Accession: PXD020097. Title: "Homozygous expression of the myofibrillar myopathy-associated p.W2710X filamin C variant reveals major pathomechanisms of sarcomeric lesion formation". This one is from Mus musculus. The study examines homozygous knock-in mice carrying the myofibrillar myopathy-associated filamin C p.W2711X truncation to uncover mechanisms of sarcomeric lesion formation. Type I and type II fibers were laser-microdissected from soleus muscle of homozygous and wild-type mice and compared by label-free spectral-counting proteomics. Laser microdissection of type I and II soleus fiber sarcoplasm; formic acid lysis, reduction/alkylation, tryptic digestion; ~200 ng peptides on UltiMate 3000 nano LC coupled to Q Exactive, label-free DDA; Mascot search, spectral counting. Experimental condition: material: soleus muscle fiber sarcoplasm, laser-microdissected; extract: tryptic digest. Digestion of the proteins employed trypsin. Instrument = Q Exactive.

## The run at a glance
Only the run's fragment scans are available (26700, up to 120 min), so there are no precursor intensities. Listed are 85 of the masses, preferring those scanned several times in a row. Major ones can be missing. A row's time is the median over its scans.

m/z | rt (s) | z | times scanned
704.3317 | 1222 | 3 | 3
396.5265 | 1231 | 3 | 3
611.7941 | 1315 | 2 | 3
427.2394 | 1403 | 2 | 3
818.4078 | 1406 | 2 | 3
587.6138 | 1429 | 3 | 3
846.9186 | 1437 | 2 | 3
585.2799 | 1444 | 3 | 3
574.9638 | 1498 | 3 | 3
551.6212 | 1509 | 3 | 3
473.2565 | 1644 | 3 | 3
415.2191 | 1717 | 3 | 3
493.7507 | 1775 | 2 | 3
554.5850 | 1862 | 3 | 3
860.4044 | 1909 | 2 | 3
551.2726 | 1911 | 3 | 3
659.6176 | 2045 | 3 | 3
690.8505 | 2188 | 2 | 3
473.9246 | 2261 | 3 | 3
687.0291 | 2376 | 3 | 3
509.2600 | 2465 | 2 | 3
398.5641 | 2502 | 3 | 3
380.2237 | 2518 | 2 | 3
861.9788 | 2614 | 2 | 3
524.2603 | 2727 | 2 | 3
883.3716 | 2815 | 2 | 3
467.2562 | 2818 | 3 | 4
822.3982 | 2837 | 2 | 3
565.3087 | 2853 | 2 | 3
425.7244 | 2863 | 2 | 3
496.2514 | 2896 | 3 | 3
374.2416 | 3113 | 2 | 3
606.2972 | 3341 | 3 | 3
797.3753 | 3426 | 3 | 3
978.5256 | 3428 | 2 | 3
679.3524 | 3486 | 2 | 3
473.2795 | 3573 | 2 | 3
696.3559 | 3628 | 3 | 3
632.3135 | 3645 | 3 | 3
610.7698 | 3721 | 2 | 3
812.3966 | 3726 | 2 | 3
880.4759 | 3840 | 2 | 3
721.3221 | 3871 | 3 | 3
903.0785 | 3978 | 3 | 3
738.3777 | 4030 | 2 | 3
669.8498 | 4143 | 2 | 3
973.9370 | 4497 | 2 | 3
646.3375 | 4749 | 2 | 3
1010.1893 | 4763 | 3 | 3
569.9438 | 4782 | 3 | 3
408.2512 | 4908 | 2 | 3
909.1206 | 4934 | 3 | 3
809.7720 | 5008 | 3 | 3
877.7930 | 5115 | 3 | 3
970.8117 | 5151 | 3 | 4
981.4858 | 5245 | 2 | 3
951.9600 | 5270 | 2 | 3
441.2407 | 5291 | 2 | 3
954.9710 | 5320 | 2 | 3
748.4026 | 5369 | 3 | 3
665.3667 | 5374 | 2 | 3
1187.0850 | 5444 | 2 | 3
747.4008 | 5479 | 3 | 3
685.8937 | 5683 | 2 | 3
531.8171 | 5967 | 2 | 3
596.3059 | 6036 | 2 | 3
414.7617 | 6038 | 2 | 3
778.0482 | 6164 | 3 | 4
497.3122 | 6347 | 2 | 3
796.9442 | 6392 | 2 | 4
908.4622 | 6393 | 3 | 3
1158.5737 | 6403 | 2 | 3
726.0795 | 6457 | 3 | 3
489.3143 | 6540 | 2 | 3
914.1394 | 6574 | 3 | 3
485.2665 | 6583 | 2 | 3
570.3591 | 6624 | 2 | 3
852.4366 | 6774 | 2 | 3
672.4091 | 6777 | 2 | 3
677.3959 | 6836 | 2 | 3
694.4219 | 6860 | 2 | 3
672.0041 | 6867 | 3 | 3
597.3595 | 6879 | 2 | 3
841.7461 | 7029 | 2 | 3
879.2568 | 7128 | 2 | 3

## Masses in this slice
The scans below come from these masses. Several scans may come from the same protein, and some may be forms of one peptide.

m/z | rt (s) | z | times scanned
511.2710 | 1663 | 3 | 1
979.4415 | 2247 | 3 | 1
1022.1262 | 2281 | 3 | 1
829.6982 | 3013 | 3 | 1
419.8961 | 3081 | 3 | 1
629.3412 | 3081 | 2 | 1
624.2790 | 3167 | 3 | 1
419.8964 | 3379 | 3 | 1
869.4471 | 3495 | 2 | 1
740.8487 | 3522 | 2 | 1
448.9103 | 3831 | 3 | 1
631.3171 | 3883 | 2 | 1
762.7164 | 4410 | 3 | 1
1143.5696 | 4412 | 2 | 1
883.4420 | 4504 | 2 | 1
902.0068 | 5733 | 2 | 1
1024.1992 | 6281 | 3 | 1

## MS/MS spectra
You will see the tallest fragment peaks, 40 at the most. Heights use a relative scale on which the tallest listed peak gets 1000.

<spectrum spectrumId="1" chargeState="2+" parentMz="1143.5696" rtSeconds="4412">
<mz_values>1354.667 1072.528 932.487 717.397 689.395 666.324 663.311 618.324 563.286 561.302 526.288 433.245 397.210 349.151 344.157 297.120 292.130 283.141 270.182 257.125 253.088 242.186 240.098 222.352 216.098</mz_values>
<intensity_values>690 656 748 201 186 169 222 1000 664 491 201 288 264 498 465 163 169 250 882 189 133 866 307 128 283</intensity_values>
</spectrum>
Peaks accounted for:
- 618.324: b5
- 270.182: b2
- 242.186: a2
- 932.487: b8
- 1354.667: y13
- 1072.528: y10
- 349.151: int. YQG
- 561.302: b4
- 344.157: y3-H2O
- 433.245: b3
- 216.098: y2-H2O
- 283.141: int. PGQ
- 526.288: int. PVSLE
- 717.397: b6
- 257.125: int. QQ
- 689.395: a6
- 292.130: int. YQ
Interpretation: (+57.02)-VIYQGVNTPGQPVSLEGQQQS
Chance of being right: 0.40

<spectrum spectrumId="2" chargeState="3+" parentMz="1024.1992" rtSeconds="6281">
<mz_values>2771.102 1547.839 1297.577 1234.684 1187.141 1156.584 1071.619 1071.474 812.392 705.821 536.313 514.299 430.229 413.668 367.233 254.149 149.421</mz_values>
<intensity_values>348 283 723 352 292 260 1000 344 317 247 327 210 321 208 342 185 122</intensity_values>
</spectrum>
Peaks accounted for:
- 1071.619: y9
- 1297.577: b12
- 1234.684: y10
- 1071.474: b10
- 367.233: int. PK(+27.99)L
- 536.313: y9 2+
- 430.229: y4
- 812.392: b7
- 1547.839: y13
- 514.299: int. PK(+27.99)LF
- 254.149: int. PK(+27.99)
Interpretation: SPWEQAIGSDPELLEALYPK(+27.99)LFKPEGK
Chance of being right: 0.25
Alternatives: SPWEQAIGSDPELLEALYPKLFK(+27.99)PEGK (0.10)
The site of the modification is ambiguous.

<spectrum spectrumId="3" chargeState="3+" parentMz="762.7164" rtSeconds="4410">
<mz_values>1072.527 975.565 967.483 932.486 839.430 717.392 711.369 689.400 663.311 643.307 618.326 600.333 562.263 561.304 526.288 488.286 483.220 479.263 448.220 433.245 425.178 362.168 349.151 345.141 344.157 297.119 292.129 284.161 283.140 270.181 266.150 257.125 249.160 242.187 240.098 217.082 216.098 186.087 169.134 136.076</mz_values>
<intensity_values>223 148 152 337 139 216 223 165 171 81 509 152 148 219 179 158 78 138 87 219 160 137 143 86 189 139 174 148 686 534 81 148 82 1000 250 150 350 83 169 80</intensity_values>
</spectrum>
Peaks accounted for:
- 242.187: a2
- 283.140: int. PGQ
- 270.181: b2
- 618.326: b5
- 216.098: y2-H2O
- 932.486: b8
- 1072.527: y10
- 433.245: b3
- 561.304: b4
- 717.392: b6
- 344.157: y3-H2O
- 526.288: int. PVSLE
- 292.129: int. YQ
- 689.400: a6
- 217.082: y2-NH3
- 284.161: int. PVS
- 257.125: int. QQ
- 349.151: int. YQG
- 479.263: int. PGQPV
- 362.168: y3
- 448.220: int. YQGV
- 345.141: y3-NH3
- 186.087: int. QG
- 266.150: int. PVS-H2O
- 136.076: imm Y
Interpretation: (+57.02)-VIYQGVNTPGQPVSLEGQQQS
Chance of being right: 0.40

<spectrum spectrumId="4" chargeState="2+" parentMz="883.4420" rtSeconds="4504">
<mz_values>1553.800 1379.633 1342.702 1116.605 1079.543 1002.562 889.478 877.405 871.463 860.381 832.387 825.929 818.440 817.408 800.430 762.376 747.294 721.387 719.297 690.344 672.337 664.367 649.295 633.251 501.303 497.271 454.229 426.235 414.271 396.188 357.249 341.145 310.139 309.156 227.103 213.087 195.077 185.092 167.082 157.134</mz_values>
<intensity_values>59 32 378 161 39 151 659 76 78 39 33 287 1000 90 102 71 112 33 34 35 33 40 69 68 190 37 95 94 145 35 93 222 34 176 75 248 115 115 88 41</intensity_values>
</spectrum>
Peaks accounted for:
- 818.440: y8
- 889.478: y9
- 1342.702: y13
- 825.929: y16 2+
- 213.087: b2
- 341.145: int. NPE
- 501.303: y5
- 309.156: int. PPN
- 1116.605: y11
- 1002.562: y10
- 414.271: y4
- 195.077: b2-H2O
- 185.092: a2
- 747.294: b7-NH3
- 800.430: y8-H2O
- 454.229: int. PENI
- 357.249: y3
- 817.408: y16-NH3 2+
- 871.463: y9-H2O
- 877.405: b8
- 227.103: int. PE
- 649.295: int. PPNPEN
- 633.251: b6-NH3
- 1553.800: y15
- 664.367: y6
- 860.381: b8-NH3
- 310.139: b3
- 721.387: y7
Interpretation: (+27.99)-SPPNPENIAPGYSGPLK
Chance of being right: 0.70
Alternatives: S(+27.99)PPNPENIAPGYSGPLK (0.15)
The site of the modification is ambiguous.

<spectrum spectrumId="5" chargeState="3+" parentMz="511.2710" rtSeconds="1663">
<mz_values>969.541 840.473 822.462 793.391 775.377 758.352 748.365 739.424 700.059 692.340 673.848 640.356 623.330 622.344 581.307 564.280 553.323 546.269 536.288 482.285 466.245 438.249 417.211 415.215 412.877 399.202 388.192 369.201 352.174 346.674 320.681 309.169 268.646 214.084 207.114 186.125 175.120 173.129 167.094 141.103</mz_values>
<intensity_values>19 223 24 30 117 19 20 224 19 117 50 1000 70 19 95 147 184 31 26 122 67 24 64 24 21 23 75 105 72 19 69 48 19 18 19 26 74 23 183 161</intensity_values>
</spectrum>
Peaks accounted for:
- 640.356: b6
- 739.424: b7
- 840.473: b8
- 692.340: y6
- 775.377: y7-H2O
- 388.192: y7-H2O 2+
- 175.120: y1
- 623.330: b6-NH3
- 793.391: y7
- 822.462: b8-H2O
- 622.344: b6-H2O
- 346.674: y6 2+
Interpretation: IMPGLQVTGESFPR
Chance of being right: 0.90

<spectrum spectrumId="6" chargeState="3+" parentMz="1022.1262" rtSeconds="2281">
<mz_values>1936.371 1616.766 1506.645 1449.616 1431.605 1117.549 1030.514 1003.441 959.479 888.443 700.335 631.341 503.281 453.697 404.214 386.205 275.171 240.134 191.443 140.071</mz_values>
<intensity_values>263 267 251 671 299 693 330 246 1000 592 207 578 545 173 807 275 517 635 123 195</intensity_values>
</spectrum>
Peaks accounted for:
- 959.479: y9
- 404.214: y3
- 1117.549: y11
- 1449.616: b13
- 888.443: y8
- 631.341: y6
- 503.281: y4
- 275.171: y2
- 1030.514: y10
- 1431.605: b13-H2O
- 386.205: y3-H2O
- 1506.645: b14
- 1003.441: b9-H2O
Interpretation: ETPWHGQGQDQGQGPSQESAAEQGAVEKQ
Chance of being right: 0.90

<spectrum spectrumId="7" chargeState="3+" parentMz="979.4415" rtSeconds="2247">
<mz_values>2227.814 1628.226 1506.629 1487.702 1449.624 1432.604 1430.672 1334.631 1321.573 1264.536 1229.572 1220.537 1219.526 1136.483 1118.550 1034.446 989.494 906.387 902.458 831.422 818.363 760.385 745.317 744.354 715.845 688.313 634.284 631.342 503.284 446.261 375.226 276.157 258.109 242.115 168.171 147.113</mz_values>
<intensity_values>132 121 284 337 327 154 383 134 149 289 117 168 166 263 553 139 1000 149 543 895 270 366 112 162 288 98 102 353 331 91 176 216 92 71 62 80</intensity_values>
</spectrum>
Compared with scan 6, this peptide measures about 128.05 Da lighter. Shared peaks include that scan's b13 and b14. Shifted by that mass: scan 6's y2 to 147.113 (y1 here), y3 to 276.157 (y2 here), y4 to 375.226 (y3 here), y6 to 503.284 (y5 here), y8 to 760.385 (y7 here).
Peaks accounted for:
- 989.494: y10
- 831.422: y8
- 902.458: y9
- 1430.672: y14
- 760.385: y7
- 631.342: y6
- 1487.702: y15
- 503.284: y5
- 1449.624: b13
- 1264.536: b11
- 715.845: y14 2+
- 1506.629: b14
- 818.363: b7-H2O
- 1136.483: b10
- 276.157: y2
- 375.226: y3
- 744.354: y15 2+
- 1432.604: b13-NH3
- 1321.573: b12
- 1229.572: y12-NH3
- 745.317: b14-NH3 2+
- 258.109: int. QE
- 446.261: y4
- 147.113: y1
- 242.115: int. GPS
Interpretation: ETPWHGQGQDQGQGPSQESAAEQGAVEK
Chance of being right: 0.99

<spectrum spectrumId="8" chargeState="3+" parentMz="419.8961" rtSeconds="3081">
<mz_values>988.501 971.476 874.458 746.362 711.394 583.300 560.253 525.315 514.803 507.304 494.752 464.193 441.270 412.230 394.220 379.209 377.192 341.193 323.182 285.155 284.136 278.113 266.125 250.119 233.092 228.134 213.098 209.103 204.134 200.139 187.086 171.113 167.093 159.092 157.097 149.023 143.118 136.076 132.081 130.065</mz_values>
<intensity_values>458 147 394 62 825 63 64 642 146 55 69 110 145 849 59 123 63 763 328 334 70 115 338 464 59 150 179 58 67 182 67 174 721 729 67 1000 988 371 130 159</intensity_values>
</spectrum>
Peaks accounted for:
- 143.118: int. GI-CO
- 412.230: y3
- 711.394: y5
- 341.193: y2
- 159.092: imm W
- 525.315: y4
- 250.119: int. NY-CO
- 988.501: y7
- 874.458: y6
- 136.076: imm Y
- 266.125: int. AH(+57.02)
- 285.155: int. GIN
- 323.182: y2-H2O
- 200.139: int. IN-CO
- 171.113: int. GI
- 228.134: int. IN
- 971.476: y7-NH3
- 379.209: int. LAH(+57.02)
- 278.113: int. NY
- 464.193: int. NYW
- 494.752: y7 2+
- 157.097: b2
- 394.220: y3-H2O
- 507.304: y4-H2O
Interpretation: VGINYWLAH(+57.02)K
Chance of being right: 0.65
Alternatives: VGINYWLAHK(+57.02) (0.10)
The site of the modification is ambiguous.

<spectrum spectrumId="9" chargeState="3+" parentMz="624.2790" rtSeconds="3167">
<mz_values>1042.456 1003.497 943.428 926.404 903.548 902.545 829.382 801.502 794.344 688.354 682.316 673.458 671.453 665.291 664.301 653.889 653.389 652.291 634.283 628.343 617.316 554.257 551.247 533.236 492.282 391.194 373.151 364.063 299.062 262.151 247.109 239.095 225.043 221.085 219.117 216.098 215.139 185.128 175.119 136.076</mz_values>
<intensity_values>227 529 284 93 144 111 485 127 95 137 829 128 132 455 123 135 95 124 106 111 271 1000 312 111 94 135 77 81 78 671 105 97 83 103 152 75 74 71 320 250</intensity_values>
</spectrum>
Peaks accounted for:
- 554.257: y4
- 682.316: y5
- 262.151: y2
- 829.382: y6
- 665.291: y5-NH3
- 175.119: y1
- 551.247: b4
- 943.428: y7
- 136.076: imm Y
- 1042.456: b8
- 391.194: y3
- 652.291: b5
- 664.301: y5-H2O
- 533.236: b4-H2O
- 634.283: b5-H2O
- 926.404: y7-NH3
Interpretation: (+57.02)-SDKYTFENFQYESR
Chance of being right: 0.70

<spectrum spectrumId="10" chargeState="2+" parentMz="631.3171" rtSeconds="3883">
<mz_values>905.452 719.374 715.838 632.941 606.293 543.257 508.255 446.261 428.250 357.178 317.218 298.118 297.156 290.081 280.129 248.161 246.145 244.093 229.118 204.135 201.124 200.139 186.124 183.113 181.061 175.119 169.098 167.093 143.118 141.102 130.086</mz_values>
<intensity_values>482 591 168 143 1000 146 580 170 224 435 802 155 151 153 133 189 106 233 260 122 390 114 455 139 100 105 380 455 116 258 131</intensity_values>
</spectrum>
Peaks accounted for:
- 606.293: y4
- 317.218: y2
- 719.374: y5
- 508.255: y7-H2O 2+
- 905.452: y6
- 357.178: b3
- 201.124: a2
- 229.118: b2
- 244.093: int. DQ
- 428.250: y3-H2O
- 446.261: y3
- 290.081: int. C(+57.02)E
- 543.257: b4
Interpretation: LDQWLC(+57.02)EK(+57.02)L
Chance of being right: 0.70

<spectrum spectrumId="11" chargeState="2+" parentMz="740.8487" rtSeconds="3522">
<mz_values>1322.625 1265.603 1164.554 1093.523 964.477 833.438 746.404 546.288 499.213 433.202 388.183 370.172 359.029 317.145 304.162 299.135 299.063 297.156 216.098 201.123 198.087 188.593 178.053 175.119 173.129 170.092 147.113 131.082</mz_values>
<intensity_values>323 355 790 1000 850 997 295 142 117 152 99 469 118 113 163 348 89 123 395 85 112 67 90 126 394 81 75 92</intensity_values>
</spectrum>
Peaks accounted for:
- 1093.523: y9
- 833.438: y7
- 964.477: y8
- 1164.554: y10
- 370.172: b4-H2O
- 216.098: b2
- 173.129: int. SI-CO
- 1265.603: y11
- 299.135: b3-H2O
- 1322.625: y12
- 746.404: y6
- 304.162: y2
- 433.202: y3
- 546.288: y4
- 175.119: y1
- 499.213: b5-H2O
- 317.145: b3
- 198.087: b2-H2O
- 388.183: b4
- 131.082: a1
- 201.123: int. SI
Interpretation: (+57.02)-TGTAEMSSILEER
Chance of being right: 0.80

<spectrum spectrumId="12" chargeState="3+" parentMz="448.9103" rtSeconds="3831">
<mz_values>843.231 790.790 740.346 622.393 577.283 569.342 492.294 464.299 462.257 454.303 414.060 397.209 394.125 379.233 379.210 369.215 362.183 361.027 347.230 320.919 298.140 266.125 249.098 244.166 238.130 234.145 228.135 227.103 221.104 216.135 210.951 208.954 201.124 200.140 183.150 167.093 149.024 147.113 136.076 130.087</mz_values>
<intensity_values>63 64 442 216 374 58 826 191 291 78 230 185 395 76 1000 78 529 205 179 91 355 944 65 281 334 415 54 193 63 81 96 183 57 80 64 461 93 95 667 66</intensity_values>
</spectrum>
Peaks accounted for:
- 379.210: b3
- 266.125: b2
- 492.294: b4
- 136.076: imm Y
- 167.093: a1
- 740.346: y6
- 234.145: y2
- 394.125: int. YDD
- 577.283: y5
- 238.130: a2
- 462.257: y4
- 464.299: a4
- 347.230: y3
- 147.113: y1
- 216.135: y2-H2O
- 130.087: y1-NH3
- 201.124: int. LS
Interpretation: (+57.02)-HALIIYDDLSK
Chance of being right: 0.55
Alternatives: H(+57.02)ALIIYDDLSK (0.15)
The site of the modification is ambiguous.

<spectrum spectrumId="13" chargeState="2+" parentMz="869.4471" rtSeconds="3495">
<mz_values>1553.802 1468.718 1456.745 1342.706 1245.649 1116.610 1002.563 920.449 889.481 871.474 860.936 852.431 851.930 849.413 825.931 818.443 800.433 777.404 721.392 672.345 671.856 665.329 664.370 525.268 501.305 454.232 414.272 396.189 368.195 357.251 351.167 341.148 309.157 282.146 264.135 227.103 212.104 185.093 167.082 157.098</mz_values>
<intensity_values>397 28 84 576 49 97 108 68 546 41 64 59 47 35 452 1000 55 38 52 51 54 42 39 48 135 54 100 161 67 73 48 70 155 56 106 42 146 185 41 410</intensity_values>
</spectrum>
Peaks accounted for:
- 818.443: y8
- 1342.706: y13
- 889.481: y9
- 825.931: y16 2+
- 157.098: a2
- 1553.802: y15
- 185.093: b2
- 396.189: b4
- 309.157: int. PPN
- 212.104: int. PN
- 501.305: y5
- 1002.563: y10
- 264.135: b3-H2O
- 414.272: y4
- 1116.610: y11
- 1456.745: y14
- 357.251: y3
- 341.148: int. NPE
- 920.449: b9
- 368.195: a4
- 860.936: precursor-NH3 2+
- 282.146: b3
- 800.433: y8-H2O
- 671.856: y13 2+
- 454.232: int. PENI
- 721.392: y7
- 1245.649: y12
- 525.268: int. PENIA
- 665.329: int. PNPENI
- 227.103: int. PE
- 167.082: b2-H2O
- 871.474: y9-H2O
- 664.370: y6
- 777.404: y15 2+
- 849.413: b8
Interpretation: SPPNPENIAPGYSGPLK
Chance of being right: 0.99

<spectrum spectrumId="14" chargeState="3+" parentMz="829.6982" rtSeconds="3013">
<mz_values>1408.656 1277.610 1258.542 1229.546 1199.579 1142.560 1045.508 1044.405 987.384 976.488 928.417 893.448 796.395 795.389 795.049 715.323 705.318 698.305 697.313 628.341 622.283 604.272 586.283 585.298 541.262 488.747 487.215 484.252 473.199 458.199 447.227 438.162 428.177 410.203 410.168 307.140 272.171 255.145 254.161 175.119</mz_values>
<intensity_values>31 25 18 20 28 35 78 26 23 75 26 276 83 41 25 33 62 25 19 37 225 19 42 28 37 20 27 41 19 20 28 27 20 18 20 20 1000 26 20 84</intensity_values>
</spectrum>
Peaks accounted for:
- 272.171: y2
- 893.448: y8
- 622.283: int. PPNTPD
- 175.119: y1
- 796.395: y7
- 976.488: y9-H3PO4
- 586.283: b6
- 484.252: y4
- 715.323: b7
- 585.298: y5
- 447.227: y8 2+
- 255.145: y2-NH3
- 698.305: b7-NH3
- 254.161: y2-H2O
- 1229.546: b13
- 488.747: y9-H3PO4 2+
- 428.177: int. NTPD
- 697.313: b7-H2O
- 473.199: b5
- 410.203: int. PPNT
- 1258.542: y11
Interpretation: VDGSNLEGGSQQGPST(+79.97)PPNTPDPR
Chance of being right: 0.85

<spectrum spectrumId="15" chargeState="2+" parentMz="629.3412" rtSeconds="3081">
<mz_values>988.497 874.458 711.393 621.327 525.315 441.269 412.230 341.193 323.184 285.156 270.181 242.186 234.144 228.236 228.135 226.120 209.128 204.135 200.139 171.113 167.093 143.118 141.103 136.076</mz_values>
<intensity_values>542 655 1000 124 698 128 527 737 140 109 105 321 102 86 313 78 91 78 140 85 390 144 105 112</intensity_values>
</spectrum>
Peaks accounted for:
- 711.393: y5
- 341.193: y2
- 525.315: y4
- 874.458: y6
- 988.497: y7
- 412.230: y3
- 242.186: a3
- 228.135: int. IN
- 143.118: int. GI-CO
- 200.139: int. IN-CO
- 323.184: y2-H2O
- 136.076: imm Y
- 285.156: int. GIN
- 270.181: b3
- 171.113: int. GI
Interpretation: VGINYWLAH(+57.02)K
Chance of being right: 0.60
Alternatives: VGINYWLAHK(+57.02) (0.15)
The site of the modification is ambiguous.

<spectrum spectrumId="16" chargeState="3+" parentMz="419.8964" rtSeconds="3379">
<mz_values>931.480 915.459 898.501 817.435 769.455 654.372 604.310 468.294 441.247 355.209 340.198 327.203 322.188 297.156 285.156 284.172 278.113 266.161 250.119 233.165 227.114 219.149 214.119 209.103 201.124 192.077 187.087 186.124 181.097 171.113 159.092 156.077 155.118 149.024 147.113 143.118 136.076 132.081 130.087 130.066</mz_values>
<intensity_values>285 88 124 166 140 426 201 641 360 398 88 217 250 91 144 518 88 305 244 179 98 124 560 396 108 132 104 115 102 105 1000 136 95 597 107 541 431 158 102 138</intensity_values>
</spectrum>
Peaks accounted for:
- 159.092: imm W
- 468.294: y4
- 214.119: b2
- 143.118: int. GI-CO
- 284.172: y2
- 136.076: imm Y
- 654.372: y5
- 355.209: y3
- 209.103: int. AH
- 441.247: b4
- 266.161: y2-H2O
- 931.480: y7
- 322.188: int. LAH
- 250.119: int. NY-CO
- 327.203: b3
- 604.310: b5
- 817.435: y6
- 285.156: int. GIN
- 186.124: a2
- 147.113: y1
- 171.113: int. GI
- 130.087: y1-NH3
- 278.113: int. NY
Interpretation: (+57.02)-VGINYWLAHK
Chance of being right: 0.75

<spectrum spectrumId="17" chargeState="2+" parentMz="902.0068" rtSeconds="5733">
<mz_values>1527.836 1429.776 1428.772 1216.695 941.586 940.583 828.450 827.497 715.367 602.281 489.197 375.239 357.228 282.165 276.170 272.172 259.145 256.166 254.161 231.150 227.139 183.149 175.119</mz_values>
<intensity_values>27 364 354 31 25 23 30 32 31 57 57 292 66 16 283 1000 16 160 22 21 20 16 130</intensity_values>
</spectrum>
Peaks accounted for:
- 272.172: y2
- 1429.776: y12 iso1
- 1428.772: y12
- 375.239: b3
- 276.170: b2
- 175.119: y1
- 357.228: b3-H2O
- 489.197: int. PDFE
- 602.281: int. PDFEL
- 827.497: y7
- 715.367: int. PDFELL
- 1216.695: y10
- 1527.836: y13
- 941.586: y8 iso1
- 940.583: y8
- 254.161: y2-H2O
- 259.145: b2-NH3
Interpretation: FKVPDFELLLLTDPR
Chance of being right: 0.99

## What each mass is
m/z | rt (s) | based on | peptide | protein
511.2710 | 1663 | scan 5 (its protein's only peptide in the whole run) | IMPGLQVTGESFPR | Uncharacterized protein (Q3TP38) (rests on one peptide)
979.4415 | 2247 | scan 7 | ETPWHGQGQDQGQGPSQESAAEQGAVEK | Sypl2
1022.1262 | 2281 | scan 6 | ETPWHGQGQDQGQGPSQESAAEQGAVEKQ | Sypl2
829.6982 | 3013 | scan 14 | VDGSNLEGGSQQGPST(+79.97)PPNTPDPR | Myoz2
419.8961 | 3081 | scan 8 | VGINYWLAH(+57.02)K (uncertain) | LALBA of Bos taurus, a contaminant, if the peptide is right
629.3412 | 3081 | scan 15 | VGINYWLAH(+57.02)K (uncertain) | LALBA of Bos taurus, a contaminant, if the peptide is right
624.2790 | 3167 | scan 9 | (+57.02)-SDKYTFENFQYESR (uncertain) | Myoz2, if the peptide is right
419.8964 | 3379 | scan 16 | (+57.02)-VGINYWLAHK (uncertain) | LALBA of Bos taurus, a contaminant, if the peptide is right
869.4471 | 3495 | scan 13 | SPPNPENIAPGYSGPLK | Myoz2
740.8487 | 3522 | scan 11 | (+57.02)-TGTAEMSSILEER (uncertain) | Atp5f1a, if the peptide is right
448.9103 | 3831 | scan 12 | (+57.02)-HALIIYDDLSK (uncertain) | Atp5f1a, if the peptide is right
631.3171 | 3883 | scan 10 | LDQWLC(+57.02)EK(+57.02)L (uncertain) | LALBA of Bos taurus, a contaminant, if the peptide is right
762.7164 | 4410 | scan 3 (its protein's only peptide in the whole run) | (+57.02)-VIYQGVNTPGQPVSLEGQQQS (only a guess) | Mybpc1, if the peptide is right (rests on one peptide)
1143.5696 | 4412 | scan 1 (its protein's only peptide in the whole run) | (+57.02)-VIYQGVNTPGQPVSLEGQQQS (only a guess) | Mybpc1, if the peptide is right (rests on one peptide)
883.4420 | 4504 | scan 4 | (+27.99)-SPPNPENIAPGYSGPLK (site uncertain) | Myoz2
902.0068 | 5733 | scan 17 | FKVPDFELLLLTDPR | Myoz2
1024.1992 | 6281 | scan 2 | SPWEQAIGSDPELLEALYPK(+27.99)LFKPEGK (only a guess) | Myoz2, if the peptide is right

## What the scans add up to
- Scans 4, 13, 14 and 17: 3 peptides of Myozenin-2 (Myoz2, Q9JJW5). These scans cover residues 92-132 and 204-218 of its 264 residues. Scans 2 and 9 may belong here too.
- Scans 6 and 7: 2 peptides of Synaptophysin-like protein 2 (Sypl2, O89104). These scans cover residues 236-264 of its 264 residues.